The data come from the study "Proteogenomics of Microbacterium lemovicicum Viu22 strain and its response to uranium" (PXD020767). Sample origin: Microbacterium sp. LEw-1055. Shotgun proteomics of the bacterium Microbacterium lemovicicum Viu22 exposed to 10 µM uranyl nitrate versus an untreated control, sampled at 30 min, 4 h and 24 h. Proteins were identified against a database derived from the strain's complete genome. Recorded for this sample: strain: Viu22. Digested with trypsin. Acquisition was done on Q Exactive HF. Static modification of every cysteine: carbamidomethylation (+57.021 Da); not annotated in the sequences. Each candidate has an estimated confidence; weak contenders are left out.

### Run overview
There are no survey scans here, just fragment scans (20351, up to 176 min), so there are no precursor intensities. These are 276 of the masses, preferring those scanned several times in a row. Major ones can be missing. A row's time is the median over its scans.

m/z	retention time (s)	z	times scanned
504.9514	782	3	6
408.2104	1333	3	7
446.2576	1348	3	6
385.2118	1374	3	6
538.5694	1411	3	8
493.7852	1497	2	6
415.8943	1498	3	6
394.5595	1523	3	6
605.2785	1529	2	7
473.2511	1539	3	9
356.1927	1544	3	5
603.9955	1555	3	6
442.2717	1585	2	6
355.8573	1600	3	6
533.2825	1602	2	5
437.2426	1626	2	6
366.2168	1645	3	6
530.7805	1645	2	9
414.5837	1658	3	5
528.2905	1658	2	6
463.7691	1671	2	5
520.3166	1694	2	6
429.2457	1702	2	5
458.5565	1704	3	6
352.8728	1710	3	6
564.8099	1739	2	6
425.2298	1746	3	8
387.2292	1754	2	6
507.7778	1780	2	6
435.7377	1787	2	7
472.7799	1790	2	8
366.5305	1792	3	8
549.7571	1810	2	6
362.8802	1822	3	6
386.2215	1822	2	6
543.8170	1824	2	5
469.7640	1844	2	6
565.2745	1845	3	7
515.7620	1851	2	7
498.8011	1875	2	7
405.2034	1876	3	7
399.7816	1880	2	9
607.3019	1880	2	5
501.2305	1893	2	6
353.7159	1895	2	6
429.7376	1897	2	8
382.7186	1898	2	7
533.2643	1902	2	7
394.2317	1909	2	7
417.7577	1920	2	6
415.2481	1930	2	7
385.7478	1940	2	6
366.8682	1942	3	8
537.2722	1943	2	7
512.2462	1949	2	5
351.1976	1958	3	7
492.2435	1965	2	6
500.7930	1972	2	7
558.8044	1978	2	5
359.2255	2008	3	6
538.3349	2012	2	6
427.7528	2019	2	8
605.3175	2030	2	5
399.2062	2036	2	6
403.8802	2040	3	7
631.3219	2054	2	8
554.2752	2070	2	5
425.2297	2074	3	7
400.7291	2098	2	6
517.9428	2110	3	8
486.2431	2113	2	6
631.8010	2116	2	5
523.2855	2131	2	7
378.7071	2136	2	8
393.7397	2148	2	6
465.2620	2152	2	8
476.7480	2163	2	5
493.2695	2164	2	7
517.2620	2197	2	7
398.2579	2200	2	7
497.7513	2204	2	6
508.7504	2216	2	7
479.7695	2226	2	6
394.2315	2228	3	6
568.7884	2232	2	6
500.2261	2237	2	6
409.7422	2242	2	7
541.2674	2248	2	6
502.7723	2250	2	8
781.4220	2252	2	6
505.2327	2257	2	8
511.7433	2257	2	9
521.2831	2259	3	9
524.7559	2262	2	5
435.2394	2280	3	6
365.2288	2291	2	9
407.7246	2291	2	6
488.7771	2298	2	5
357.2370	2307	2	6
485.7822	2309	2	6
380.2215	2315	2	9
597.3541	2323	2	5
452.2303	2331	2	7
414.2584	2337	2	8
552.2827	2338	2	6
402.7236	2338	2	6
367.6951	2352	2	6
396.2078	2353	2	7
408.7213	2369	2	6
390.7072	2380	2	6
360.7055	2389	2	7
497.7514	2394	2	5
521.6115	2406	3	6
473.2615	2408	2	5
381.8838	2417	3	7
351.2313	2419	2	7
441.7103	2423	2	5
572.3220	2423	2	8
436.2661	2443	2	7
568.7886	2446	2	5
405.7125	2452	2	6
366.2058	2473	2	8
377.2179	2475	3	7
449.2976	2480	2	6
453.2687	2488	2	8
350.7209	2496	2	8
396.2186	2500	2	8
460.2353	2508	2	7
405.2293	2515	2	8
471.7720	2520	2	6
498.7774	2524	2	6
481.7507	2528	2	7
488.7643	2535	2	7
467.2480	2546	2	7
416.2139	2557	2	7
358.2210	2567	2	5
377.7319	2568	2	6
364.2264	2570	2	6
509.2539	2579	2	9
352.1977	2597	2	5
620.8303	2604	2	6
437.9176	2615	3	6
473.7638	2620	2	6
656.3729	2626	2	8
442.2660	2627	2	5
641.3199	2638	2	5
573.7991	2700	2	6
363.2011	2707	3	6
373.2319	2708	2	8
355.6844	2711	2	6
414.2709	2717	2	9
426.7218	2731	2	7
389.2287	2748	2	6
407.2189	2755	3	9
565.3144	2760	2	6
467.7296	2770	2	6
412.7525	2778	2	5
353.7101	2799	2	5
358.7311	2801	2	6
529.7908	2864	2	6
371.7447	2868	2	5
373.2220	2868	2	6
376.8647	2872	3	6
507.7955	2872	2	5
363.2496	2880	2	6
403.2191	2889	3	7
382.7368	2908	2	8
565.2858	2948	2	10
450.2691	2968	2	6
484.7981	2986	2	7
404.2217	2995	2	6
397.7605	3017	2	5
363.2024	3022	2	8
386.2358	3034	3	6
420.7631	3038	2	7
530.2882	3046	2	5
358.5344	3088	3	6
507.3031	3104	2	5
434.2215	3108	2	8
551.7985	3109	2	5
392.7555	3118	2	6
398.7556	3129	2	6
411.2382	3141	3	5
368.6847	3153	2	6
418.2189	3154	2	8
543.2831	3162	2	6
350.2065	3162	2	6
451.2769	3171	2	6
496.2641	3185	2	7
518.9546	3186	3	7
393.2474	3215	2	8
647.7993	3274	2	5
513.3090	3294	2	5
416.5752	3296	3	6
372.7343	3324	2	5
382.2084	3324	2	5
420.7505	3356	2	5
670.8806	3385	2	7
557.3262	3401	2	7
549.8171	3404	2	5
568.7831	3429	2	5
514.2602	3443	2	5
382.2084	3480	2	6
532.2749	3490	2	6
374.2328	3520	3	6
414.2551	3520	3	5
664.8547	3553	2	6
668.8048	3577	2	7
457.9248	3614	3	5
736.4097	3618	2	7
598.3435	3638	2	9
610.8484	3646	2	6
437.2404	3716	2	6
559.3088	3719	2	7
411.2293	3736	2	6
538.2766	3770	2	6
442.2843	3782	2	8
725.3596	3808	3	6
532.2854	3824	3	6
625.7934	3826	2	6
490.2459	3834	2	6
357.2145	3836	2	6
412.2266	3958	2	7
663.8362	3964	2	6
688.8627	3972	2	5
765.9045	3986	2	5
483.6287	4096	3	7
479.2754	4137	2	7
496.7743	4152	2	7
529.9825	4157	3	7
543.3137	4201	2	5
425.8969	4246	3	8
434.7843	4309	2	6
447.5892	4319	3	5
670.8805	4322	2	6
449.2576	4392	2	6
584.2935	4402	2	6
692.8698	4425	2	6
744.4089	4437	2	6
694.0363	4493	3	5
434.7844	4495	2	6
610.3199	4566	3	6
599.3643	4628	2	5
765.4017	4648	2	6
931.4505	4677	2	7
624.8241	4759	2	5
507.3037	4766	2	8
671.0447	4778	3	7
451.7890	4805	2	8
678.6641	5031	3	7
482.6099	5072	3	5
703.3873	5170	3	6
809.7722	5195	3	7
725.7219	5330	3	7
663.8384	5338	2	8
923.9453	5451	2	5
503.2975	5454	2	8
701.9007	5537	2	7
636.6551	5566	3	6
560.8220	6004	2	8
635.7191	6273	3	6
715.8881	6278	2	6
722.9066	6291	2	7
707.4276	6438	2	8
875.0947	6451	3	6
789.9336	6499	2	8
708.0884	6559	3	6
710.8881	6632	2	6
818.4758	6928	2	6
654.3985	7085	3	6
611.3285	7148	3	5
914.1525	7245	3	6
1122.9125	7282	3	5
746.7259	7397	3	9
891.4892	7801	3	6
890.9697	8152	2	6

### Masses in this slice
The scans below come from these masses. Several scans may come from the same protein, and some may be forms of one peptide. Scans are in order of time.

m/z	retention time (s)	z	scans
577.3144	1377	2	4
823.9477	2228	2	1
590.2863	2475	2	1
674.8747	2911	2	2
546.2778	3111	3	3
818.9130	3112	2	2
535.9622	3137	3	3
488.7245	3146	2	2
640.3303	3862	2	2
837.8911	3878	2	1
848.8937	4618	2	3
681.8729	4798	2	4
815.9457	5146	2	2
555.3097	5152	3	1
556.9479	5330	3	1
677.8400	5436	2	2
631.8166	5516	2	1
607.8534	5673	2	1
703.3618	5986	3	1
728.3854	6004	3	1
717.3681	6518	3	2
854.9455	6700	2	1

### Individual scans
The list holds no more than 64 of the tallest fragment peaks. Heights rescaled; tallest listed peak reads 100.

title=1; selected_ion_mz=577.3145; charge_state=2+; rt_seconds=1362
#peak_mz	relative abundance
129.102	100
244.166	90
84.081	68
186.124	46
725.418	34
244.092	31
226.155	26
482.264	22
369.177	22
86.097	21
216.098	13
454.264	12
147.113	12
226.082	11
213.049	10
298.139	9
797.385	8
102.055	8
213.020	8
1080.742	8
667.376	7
Likeliest peptide: NEGKPEAALPK
Confidence in the match: 99%
Alternative assignments: none found
From: Elongation factor Ts (tsf, A0A4Y3QPW3, Microbacterium testaceum)
Fragment assignments: 129.102 = y1-H2O; 244.166 = y2; 84.081 = immonium K-NH3; 725.418 = y7; 244.092 = b2; 226.155 = y2-H2O; 482.264 = internal PEAAL; 369.177 = internal PEAA; 86.097 = immonium L/I; 216.098 = a2; 147.113 = y1; 226.082 = b2-H2O; 298.139 = internal PEA; 797.385 = b8; 102.055 = immonium E

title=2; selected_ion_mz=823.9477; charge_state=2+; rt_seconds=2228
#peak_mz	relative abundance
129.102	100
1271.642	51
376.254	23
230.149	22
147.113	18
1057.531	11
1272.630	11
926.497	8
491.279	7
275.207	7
Likeliest peptide: ALREQLGTGMVDTKK
Confidence in the match: 90%
Alternative assignments: none found
From: Elongation factor Ts (tsf, A0A4Y3QPW3, Microbacterium testaceum)
Fragment assignments: 129.102 = y1-H2O; 1271.642 = b12; 376.254 = y3; 230.149 = internal TK; 147.113 = y1; 1057.531 = b10; 926.497 = b9; 491.279 = y4; 275.207 = y2

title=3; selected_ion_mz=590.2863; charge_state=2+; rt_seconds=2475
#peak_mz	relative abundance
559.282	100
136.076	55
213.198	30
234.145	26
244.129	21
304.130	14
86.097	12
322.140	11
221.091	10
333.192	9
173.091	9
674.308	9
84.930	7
Likeliest peptide: YGTAIDPESAR
Confidence in the match: 99%
Alternative assignments: none found
Fragment assignments: 559.282 = y5; 136.076 = immonium Y; 304.130 = b3-H2O; 86.097 = immonium L/I; 322.140 = b3; 221.091 = b2; 333.192 = y3; 173.091 = internal TA; 674.308 = y6

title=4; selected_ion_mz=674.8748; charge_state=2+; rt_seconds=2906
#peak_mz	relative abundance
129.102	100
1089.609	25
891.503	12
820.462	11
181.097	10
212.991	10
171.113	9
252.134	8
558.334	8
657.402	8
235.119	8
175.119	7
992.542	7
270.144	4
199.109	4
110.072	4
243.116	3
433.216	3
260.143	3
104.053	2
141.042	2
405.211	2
Likeliest peptide: MKPTAYVVNVAR
Confidence in the match: 98%
Alternative assignments: none found
Fragment assignments: 1089.609 = y10; 891.503 = y8; 820.462 = y7; 252.134 = internal PTA-H2O; 558.334 = y5; 657.402 = y6; 175.119 = y1; 992.542 = y9; 270.144 = internal PTA; 243.116 = b2-NH3; 260.143 = b2; 104.053 = immonium M

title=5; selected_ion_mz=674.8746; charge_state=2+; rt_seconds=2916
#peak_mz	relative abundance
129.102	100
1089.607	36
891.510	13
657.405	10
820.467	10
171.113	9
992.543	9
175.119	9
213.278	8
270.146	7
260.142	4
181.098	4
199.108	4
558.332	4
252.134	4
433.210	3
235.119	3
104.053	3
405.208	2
Same precursor as scan 4 and at about the same time. Shared peaks include scan 4's b2, y1, y5, y6, y7, y8, y9 and y10.
Likeliest peptide: MKPTAYVVNVAR
Confidence in the match: 99%
Alternative assignments: none found
Fragment assignments: 1089.607 = y10; 891.510 = y8; 657.405 = y6; 820.467 = y7; 992.543 = y9; 175.119 = y1; 270.146 = internal PTA; 260.142 = b2; 558.332 = y5; 252.134 = internal PTA-H2O; 433.210 = internal PTAY; 104.053 = immonium M

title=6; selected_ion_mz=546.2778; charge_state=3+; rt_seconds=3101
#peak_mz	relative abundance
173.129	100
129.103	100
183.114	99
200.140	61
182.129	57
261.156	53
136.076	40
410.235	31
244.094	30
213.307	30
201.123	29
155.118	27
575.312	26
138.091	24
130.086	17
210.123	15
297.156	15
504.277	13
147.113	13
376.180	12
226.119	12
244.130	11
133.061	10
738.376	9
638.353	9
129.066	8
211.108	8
Likeliest peptide: QVSLLDQDYAKDNK
Confidence in the match: 90%
Alternative assignments: none found
From: Elongation factor Ts (tsf, A0A4Y3QPW3, Microbacterium testaceum)
Fragment assignments: 129.103 = y1-H2O; 200.140 = a2; 261.156 = y2; 136.076 = immonium Y; 410.235 = b4-H2O; 575.312 = y5; 130.086 = y1-NH3; 210.123 = b2-H2O; 297.156 = b3-H2O; 504.277 = y4; 147.113 = y1; 376.180 = y3; 244.130 = y2-NH3; 738.376 = y6; 638.353 = b6-H2O; 211.108 = b2-NH3

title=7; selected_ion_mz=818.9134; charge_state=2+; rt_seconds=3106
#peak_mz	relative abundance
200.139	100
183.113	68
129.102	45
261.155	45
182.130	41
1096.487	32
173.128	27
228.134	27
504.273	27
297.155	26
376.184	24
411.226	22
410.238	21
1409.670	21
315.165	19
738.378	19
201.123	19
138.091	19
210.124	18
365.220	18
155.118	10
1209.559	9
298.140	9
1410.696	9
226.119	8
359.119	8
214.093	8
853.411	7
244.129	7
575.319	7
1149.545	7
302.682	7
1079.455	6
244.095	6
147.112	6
The same neutral mass as scan 6, in a different charge state and at about the same time. Shared peaks include scan 6's y1, y2, y3, y4, y5 and y6.
Likeliest peptide: QVSLLDQDYAKDNK
Confidence in the match: 99%
Alternative assignments: none found
From: Elongation factor Ts (tsf, A0A4Y3QPW3, Microbacterium testaceum)
Fragment assignments: 200.139 = a2; 183.113 = internal SL-H2O; 129.102 = y1-H2O; 261.155 = y2; 1096.487 = y9; 173.128 = internal SL-CO; 228.134 = b2; 504.273 = y4; 297.155 = b3-H2O; 376.184 = y3; 411.226 = b4-NH3; 410.238 = b4-H2O; 1409.670 = y12; 315.165 = b3; 738.378 = y6; 201.123 = internal SL; 210.124 = b2-H2O; 1209.559 = y10; 298.140 = b3-NH3; 359.119 = internal DQD; 853.411 = y7; 244.129 = y2-NH3; 575.319 = y5; 1079.455 = y9-NH3; 147.112 = y1

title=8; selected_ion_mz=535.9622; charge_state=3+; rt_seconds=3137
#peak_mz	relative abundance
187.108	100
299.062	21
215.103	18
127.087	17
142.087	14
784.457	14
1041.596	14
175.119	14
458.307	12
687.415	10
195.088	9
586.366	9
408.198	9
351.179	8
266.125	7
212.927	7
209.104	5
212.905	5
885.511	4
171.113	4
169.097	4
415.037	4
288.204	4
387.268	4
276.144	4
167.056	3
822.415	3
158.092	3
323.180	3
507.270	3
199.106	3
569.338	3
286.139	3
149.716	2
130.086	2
Likeliest peptide: DVAAAHGVTPTQAVLR
Confidence in the match: 99%
Alternative assignments: none found
Fragment assignments: 187.108 = a2; 215.103 = b2; 784.457 = y7; 1041.596 = y10; 175.119 = y1; 458.307 = y4; 687.415 = y6; 195.088 = internal HG; 586.366 = y5; 351.179 = internal AAAH; 266.125 = internal AHG; 209.104 = internal AH; 885.511 = y8; 171.113 = internal VA; 288.204 = y2; 387.268 = y3; 822.415 = b9; 158.092 = y1-NH3; 199.106 = internal TP; 569.338 = y5-NH3; 286.139 = b3

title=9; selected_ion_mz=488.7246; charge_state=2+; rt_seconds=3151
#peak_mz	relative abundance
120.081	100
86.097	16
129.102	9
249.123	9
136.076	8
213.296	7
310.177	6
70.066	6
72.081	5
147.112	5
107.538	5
Likeliest peptide: FEQDFYK
Confidence in the match: 90%
Alternative assignments: none found
Fragment assignments: 120.081 = immonium F; 129.102 = y1-H2O; 249.123 = a2; 136.076 = immonium Y; 310.177 = y2; 147.112 = y1

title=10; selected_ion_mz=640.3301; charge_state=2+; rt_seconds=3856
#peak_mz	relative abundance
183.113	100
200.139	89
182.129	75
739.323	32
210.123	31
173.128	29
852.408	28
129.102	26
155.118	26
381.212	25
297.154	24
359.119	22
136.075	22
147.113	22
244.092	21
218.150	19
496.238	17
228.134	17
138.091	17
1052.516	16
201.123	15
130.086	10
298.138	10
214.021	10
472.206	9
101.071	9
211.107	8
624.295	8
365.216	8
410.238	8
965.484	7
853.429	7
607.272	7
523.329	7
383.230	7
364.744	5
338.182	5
Relative to scan 6, this peptide measures about 357.17 Da lighter. The peaks in common include scan 6's y1. Shifted by that mass: scan 6's y5 to 218.150 (y2 here), y6 to 381.212 (y3 here).
Likeliest peptide: QVSLLDQDYAK
Confidence in the match: 99%
Alternative assignments: none found
From: Elongation factor Ts (tsf, A0A4Y3QPW3, Microbacterium testaceum)
Fragment assignments: 200.139 = a2; 739.323 = y6; 210.123 = b2-H2O; 852.408 = y7; 129.102 = y1-H2O; 381.212 = y3; 297.154 = b3-H2O; 359.119 = internal DQD; 136.075 = immonium Y; 147.113 = y1; 244.092 = internal DQ; 218.150 = y2; 496.238 = y4; 228.134 = b2; 1052.516 = y9; 201.123 = y2-NH3; 130.086 = y1-NH3; 298.138 = b3-NH3; 472.206 = internal LDQD; 101.071 = a1; 211.107 = b2-NH3; 624.295 = y5; 410.238 = b4-H2O; 965.484 = y8; 607.272 = y5-NH3; 523.329 = b5-H2O

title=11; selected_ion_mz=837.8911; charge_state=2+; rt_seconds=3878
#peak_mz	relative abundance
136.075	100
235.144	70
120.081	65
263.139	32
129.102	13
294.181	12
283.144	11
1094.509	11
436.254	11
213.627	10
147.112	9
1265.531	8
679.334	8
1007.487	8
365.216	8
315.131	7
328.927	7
Likeliest peptide: VYFGNSGAEANEAAFK
Confidence in the match: 99%
Alternative assignments: none found
From: Acetylornithine aminotransferase (argD, A0A147F1T5, Microbacterium testaceum)
Fragment assignments: 136.075 = immonium Y; 235.144 = a2; 120.081 = immonium F; 263.139 = b2; 129.102 = y1-H2O; 294.181 = y2; 1094.509 = y11; 436.254 = y4; 147.112 = y1; 679.334 = y6; 365.216 = y3; 315.131 = internal EAN

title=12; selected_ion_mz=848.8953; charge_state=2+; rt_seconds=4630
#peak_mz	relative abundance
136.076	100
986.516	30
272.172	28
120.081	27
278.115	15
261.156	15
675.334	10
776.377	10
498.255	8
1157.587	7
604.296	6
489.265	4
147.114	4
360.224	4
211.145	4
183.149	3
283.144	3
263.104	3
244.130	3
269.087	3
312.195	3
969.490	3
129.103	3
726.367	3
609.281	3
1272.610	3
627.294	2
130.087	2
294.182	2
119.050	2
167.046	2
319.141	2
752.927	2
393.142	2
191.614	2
Likeliest peptide: GGYFDGNPLTADEVNK
Confidence in the match: 99%
Alternative assignments: none found
Fragment assignments: 136.076 = immonium Y; 986.516 = y9; 120.081 = immonium F; 278.115 = b3; 261.156 = y2; 675.334 = y6; 776.377 = y7; 498.255 = internal PLTAD; 1157.587 = y11; 604.296 = y5; 489.265 = y4; 147.114 = y1; 360.224 = y3; 211.145 = internal PL; 183.149 = internal PL-CO; 263.104 = internal FD; 244.130 = y2-NH3; 312.195 = internal PLT; 969.490 = y9-NH3; 129.103 = y1-H2O; 1272.610 = y12; 130.087 = y1-NH3; 294.182 = internal PLT-H2O

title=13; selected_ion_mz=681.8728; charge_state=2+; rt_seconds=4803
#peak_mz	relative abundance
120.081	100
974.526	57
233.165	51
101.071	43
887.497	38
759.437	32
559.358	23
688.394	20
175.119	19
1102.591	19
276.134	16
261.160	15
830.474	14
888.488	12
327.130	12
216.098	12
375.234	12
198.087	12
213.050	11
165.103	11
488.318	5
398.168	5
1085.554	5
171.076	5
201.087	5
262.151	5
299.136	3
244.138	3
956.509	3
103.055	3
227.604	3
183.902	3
Likeliest peptide: LFQSGAAEAILSR
Confidence in the match: 99%
Alternative assignments: none found
Fragment assignments: 120.081 = immonium F; 974.526 = y10; 233.165 = a2; 101.071 = immonium Q; 887.497 = y9; 759.437 = y7; 559.358 = y5; 688.394 = y6; 175.119 = y1; 1102.591 = y11; 276.134 = internal FQ; 261.160 = b2; 830.474 = y8; 216.098 = internal QS; 375.234 = y3; 198.087 = internal QS-H2O; 488.318 = y4; 1085.554 = y11-NH3; 201.087 = internal AE; 262.151 = y2; 244.138 = y2-H2O; 956.509 = y10-H2O

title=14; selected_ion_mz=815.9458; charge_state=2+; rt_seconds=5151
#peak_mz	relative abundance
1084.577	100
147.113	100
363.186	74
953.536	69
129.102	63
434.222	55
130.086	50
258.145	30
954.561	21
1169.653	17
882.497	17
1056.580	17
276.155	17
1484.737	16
Likeliest peptide: VLRAEEAIAMIASEK
Confidence in the match: 99%
Alternative assignments: none found
Fragment assignments: 1084.577 = b10; 147.113 = y1; 363.186 = y3; 953.536 = b9; 129.102 = y1-H2O; 434.222 = y4; 130.086 = y1-NH3; 258.145 = y2-H2O; 882.497 = b8; 1056.580 = a10; 276.155 = y2

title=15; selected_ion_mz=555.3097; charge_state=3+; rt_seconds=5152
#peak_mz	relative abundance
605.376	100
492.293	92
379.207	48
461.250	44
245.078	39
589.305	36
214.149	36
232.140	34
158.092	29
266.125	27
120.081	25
Likeliest peptide: HGALLIIDEIQTGAGR
Confidence in the match: 90%
Alternative assignments: none found
From: Acetylornithine aminotransferase (argD, A0A147F1T5, Microbacterium testaceum)
Fragment assignments: 605.376 = b6; 492.293 = b5; 379.207 = b4; 461.250 = y5; 245.078 = internal DE; 589.305 = y6; 232.140 = y2; 158.092 = y1-NH3; 266.125 = b3

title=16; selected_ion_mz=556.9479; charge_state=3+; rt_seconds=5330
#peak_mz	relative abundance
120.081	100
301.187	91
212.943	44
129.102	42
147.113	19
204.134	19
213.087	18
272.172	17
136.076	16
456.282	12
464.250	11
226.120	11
Likeliest peptide: DKVLPDFNEFYPGK
Confidence in the match: 90%
Alternative assignments: none found
Fragment assignments: 120.081 = immonium F; 301.187 = y3; 129.102 = y1-H2O; 147.113 = y1; 204.134 = y2; 213.087 = internal PD; 136.076 = immonium Y; 456.282 = b4; 464.250 = y4; 226.120 = b2-H2O

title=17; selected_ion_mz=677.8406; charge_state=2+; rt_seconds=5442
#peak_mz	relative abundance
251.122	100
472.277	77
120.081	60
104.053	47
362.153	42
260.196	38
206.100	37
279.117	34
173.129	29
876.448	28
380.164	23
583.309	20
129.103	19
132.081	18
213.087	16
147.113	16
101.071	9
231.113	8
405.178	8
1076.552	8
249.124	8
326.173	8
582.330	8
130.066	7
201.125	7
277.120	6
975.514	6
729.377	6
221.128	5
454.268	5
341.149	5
Likeliest peptide: MFTVFEQPDLK
Confidence in the match: 99%
Alternative assignments: none found
Fragment assignments: 251.122 = a2; 472.277 = y4; 120.081 = immonium F; 104.053 = immonium M; 362.153 = b3-H2O; 260.196 = y2; 279.117 = b2; 173.129 = internal TV-CO; 876.448 = y7; 380.164 = b3; 583.309 = y5-NH3; 129.103 = y1-H2O; 213.087 = internal PD; 147.113 = y1; 101.071 = immonium Q; 231.113 = internal FT-H2O; 405.178 = internal FEQ; 1076.552 = y9; 249.124 = internal FT; 326.173 = internal PDL; 582.330 = y5-H2O; 201.125 = internal TV; 277.120 = internal FE; 975.514 = y8; 729.377 = y6; 221.128 = internal FT-CO; 454.268 = y4-H2O

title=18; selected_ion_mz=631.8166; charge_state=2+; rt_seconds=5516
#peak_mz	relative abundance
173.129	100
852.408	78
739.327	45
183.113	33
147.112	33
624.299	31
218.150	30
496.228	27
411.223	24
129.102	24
Relative to scan 10, this peptide measures about 17.03 Da lighter. Shared peaks include scan 10's y1, y2, y5, y6 and y7.
Likeliest peptide: [-17.0265]-QVSLLDQDYAK
Confidence in the match: 99%
Alternative assignments: none found
From: Elongation factor Ts (tsf, A0A4Y3QPW3, Microbacterium testaceum)
Fragment assignments: 852.408 = y7; 739.327 = y6; 183.113 = a2; 147.112 = y1; 624.299 = y5; 218.150 = y2; 411.223 = b4; 129.102 = y1-H2O

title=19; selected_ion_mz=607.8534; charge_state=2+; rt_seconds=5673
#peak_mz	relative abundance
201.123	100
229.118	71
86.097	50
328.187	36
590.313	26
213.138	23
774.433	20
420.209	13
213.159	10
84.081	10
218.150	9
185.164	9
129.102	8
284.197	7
Likeliest peptide: DIVLALGISDAK
Confidence in the match: 99%
Alternative assignments: none found
Fragment assignments: 201.123 = a2; 229.118 = b2; 86.097 = immonium L/I; 328.187 = b3; 590.313 = y6; 774.433 = y8; 420.209 = y4; 213.159 = internal IV; 84.081 = immonium K-NH3; 218.150 = y2; 185.164 = internal IV-CO; 129.102 = y1-H2O; 284.197 = internal VLA

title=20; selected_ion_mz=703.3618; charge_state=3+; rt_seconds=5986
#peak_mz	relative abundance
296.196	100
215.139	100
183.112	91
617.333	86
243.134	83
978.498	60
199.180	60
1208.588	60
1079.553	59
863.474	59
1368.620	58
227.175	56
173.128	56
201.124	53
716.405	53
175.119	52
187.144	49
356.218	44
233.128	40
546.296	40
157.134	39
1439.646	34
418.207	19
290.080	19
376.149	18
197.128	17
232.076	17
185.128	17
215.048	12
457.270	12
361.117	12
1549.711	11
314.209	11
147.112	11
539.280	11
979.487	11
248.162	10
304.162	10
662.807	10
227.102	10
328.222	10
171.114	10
Likeliest peptide: VTLIELACETDFVAKNER
Confidence in the match: 50%
Alternative assignments: VTLLELACETDFVAKNER (confidence 50%)
From: Elongation factor Ts (tsf, A0A4Y3QPW3, Microbacterium testaceum)
Fragment assignments under the best match: 296.196 = b3-H2O; 215.139 = internal TL; 183.112 = b2-H2O; 617.333 = y5; 243.134 = internal IE; 978.498 = y8; 199.180 = internal LI-CO; 1208.588 = y10; 1079.553 = y9; 863.474 = y7; 1368.620 = y11; 227.175 = internal LI; 173.128 = a2; 201.124 = b2; 716.405 = y6; 175.119 = y1; 187.144 = internal TL-CO; 356.218 = internal LIE; 546.296 = y4; 157.134 = internal LA-CO; 1439.646 = y12; 418.207 = y3; 290.080 = internal CE; 197.128 = internal TL-H2O; 232.076 = internal AC; 185.128 = internal LA; 361.117 = internal ACE; 314.209 = b3; 304.162 = y2; 328.222 = internal TLI; 171.114 = internal VA

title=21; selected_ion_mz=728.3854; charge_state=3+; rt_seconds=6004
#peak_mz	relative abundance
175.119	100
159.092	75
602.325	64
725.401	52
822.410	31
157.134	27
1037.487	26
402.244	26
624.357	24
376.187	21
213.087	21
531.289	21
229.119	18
Likeliest peptide: IDFILGSHAFADAVTGAAIHR as its M+1 isotope
Confidence in the match: 90%
Alternative assignments: none found
Fragment assignments: 175.119 = y1; 725.401 = y7; 624.357 = y6; 376.187 = b3; 229.119 = b2

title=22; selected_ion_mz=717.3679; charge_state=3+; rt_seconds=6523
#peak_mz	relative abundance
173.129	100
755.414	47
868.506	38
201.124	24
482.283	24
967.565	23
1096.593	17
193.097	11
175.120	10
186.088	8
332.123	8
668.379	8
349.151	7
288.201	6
Likeliest peptide: SIQGYLGDGYEVLSSVGHIR
Confidence in the match: 90%
Alternative assignments: none found
From: Type I DNA topoisomerase (topA, A0ACD4B3D9, Microbacterium maritypicum)
Fragment assignments: 173.129 = a2; 755.414 = y7; 868.506 = y8; 201.124 = b2; 482.283 = y4; 967.565 = y9; 1096.593 = y10; 175.120 = y1; 186.088 = internal QG; 668.379 = y6; 349.151 = internal QGY; 288.201 = y2

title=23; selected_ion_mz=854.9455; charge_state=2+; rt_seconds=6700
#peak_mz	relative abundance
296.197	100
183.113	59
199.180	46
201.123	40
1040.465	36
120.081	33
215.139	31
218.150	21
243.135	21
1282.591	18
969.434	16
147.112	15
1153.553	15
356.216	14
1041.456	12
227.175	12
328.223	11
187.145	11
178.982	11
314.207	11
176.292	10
Likeliest peptide: VTLIELACETDFVAK
Confidence in the match: 50%
Alternative assignments: VTLLELACETDFVAK (confidence 50%)
From: Elongation factor Ts (tsf, A0A4Y3QPW3, Microbacterium testaceum)
Fragment assignments under the best match: 296.197 = b3-H2O; 183.113 = b2-H2O; 199.180 = internal LI-CO; 201.123 = b2; 1040.465 = y9; 120.081 = immonium F; 215.139 = internal TL; 218.150 = y2; 243.135 = internal IE; 1282.591 = y11; 969.434 = y8; 147.112 = y1; 1153.553 = y10; 356.216 = internal LIE; 227.175 = internal LI; 328.223 = internal TLI; 187.145 = internal TL-CO; 314.207 = b3

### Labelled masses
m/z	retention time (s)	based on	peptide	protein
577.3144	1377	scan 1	NEGKPEAALPK	tsf
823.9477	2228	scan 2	ALREQLGTGMVDTKK	tsf
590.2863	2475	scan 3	YGTAIDPESAR	-
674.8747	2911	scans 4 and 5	MKPTAYVVNVAR	-
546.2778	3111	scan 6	QVSLLDQDYAKDNK	tsf
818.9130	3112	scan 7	QVSLLDQDYAKDNK	tsf
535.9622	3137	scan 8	DVAAAHGVTPTQAVLR	-
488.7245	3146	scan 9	FEQDFYK	-
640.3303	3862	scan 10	QVSLLDQDYAK	tsf
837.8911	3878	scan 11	VYFGNSGAEANEAAFK	argD
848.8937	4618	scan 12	GGYFDGNPLTADEVNK	-
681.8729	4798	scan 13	LFQSGAAEAILSR	-
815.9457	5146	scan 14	VLRAEEAIAMIASEK	-
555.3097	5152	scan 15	HGALLIIDEIQTGAGR	argD
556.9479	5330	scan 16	DKVLPDFNEFYPGK	-
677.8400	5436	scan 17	MFTVFEQPDLK	-
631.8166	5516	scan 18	[-17.0265]-QVSLLDQDYAK	tsf
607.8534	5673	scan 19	DIVLALGISDAK	-
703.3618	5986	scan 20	VTLIELACETDFVAKNER (I or L uncertain)	tsf
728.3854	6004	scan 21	IDFILGSHAFADAVTGAAIHR as its M+1 isotope	-
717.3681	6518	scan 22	SIQGYLGDGYEVLSSVGHIR	topA
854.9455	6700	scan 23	VTLIELACETDFVAK (I or L uncertain)	tsf

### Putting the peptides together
- Scans 1, 2, 6, 7, 10, 18, 20 and 23: 6 peptides of Elongation factor Ts (tsf, A0A4Y3QPW3, Microbacterium testaceum). These scans cover residues 11-25, 71-88, 216-226 and 238-251 of its 275 residues.
- Scans 11 and 15: 2 peptides of Acetylornithine aminotransferase (argD, A0A147F1T5, Microbacterium testaceum). These scans cover residues 103-118 and 216-231 of its 406 residues.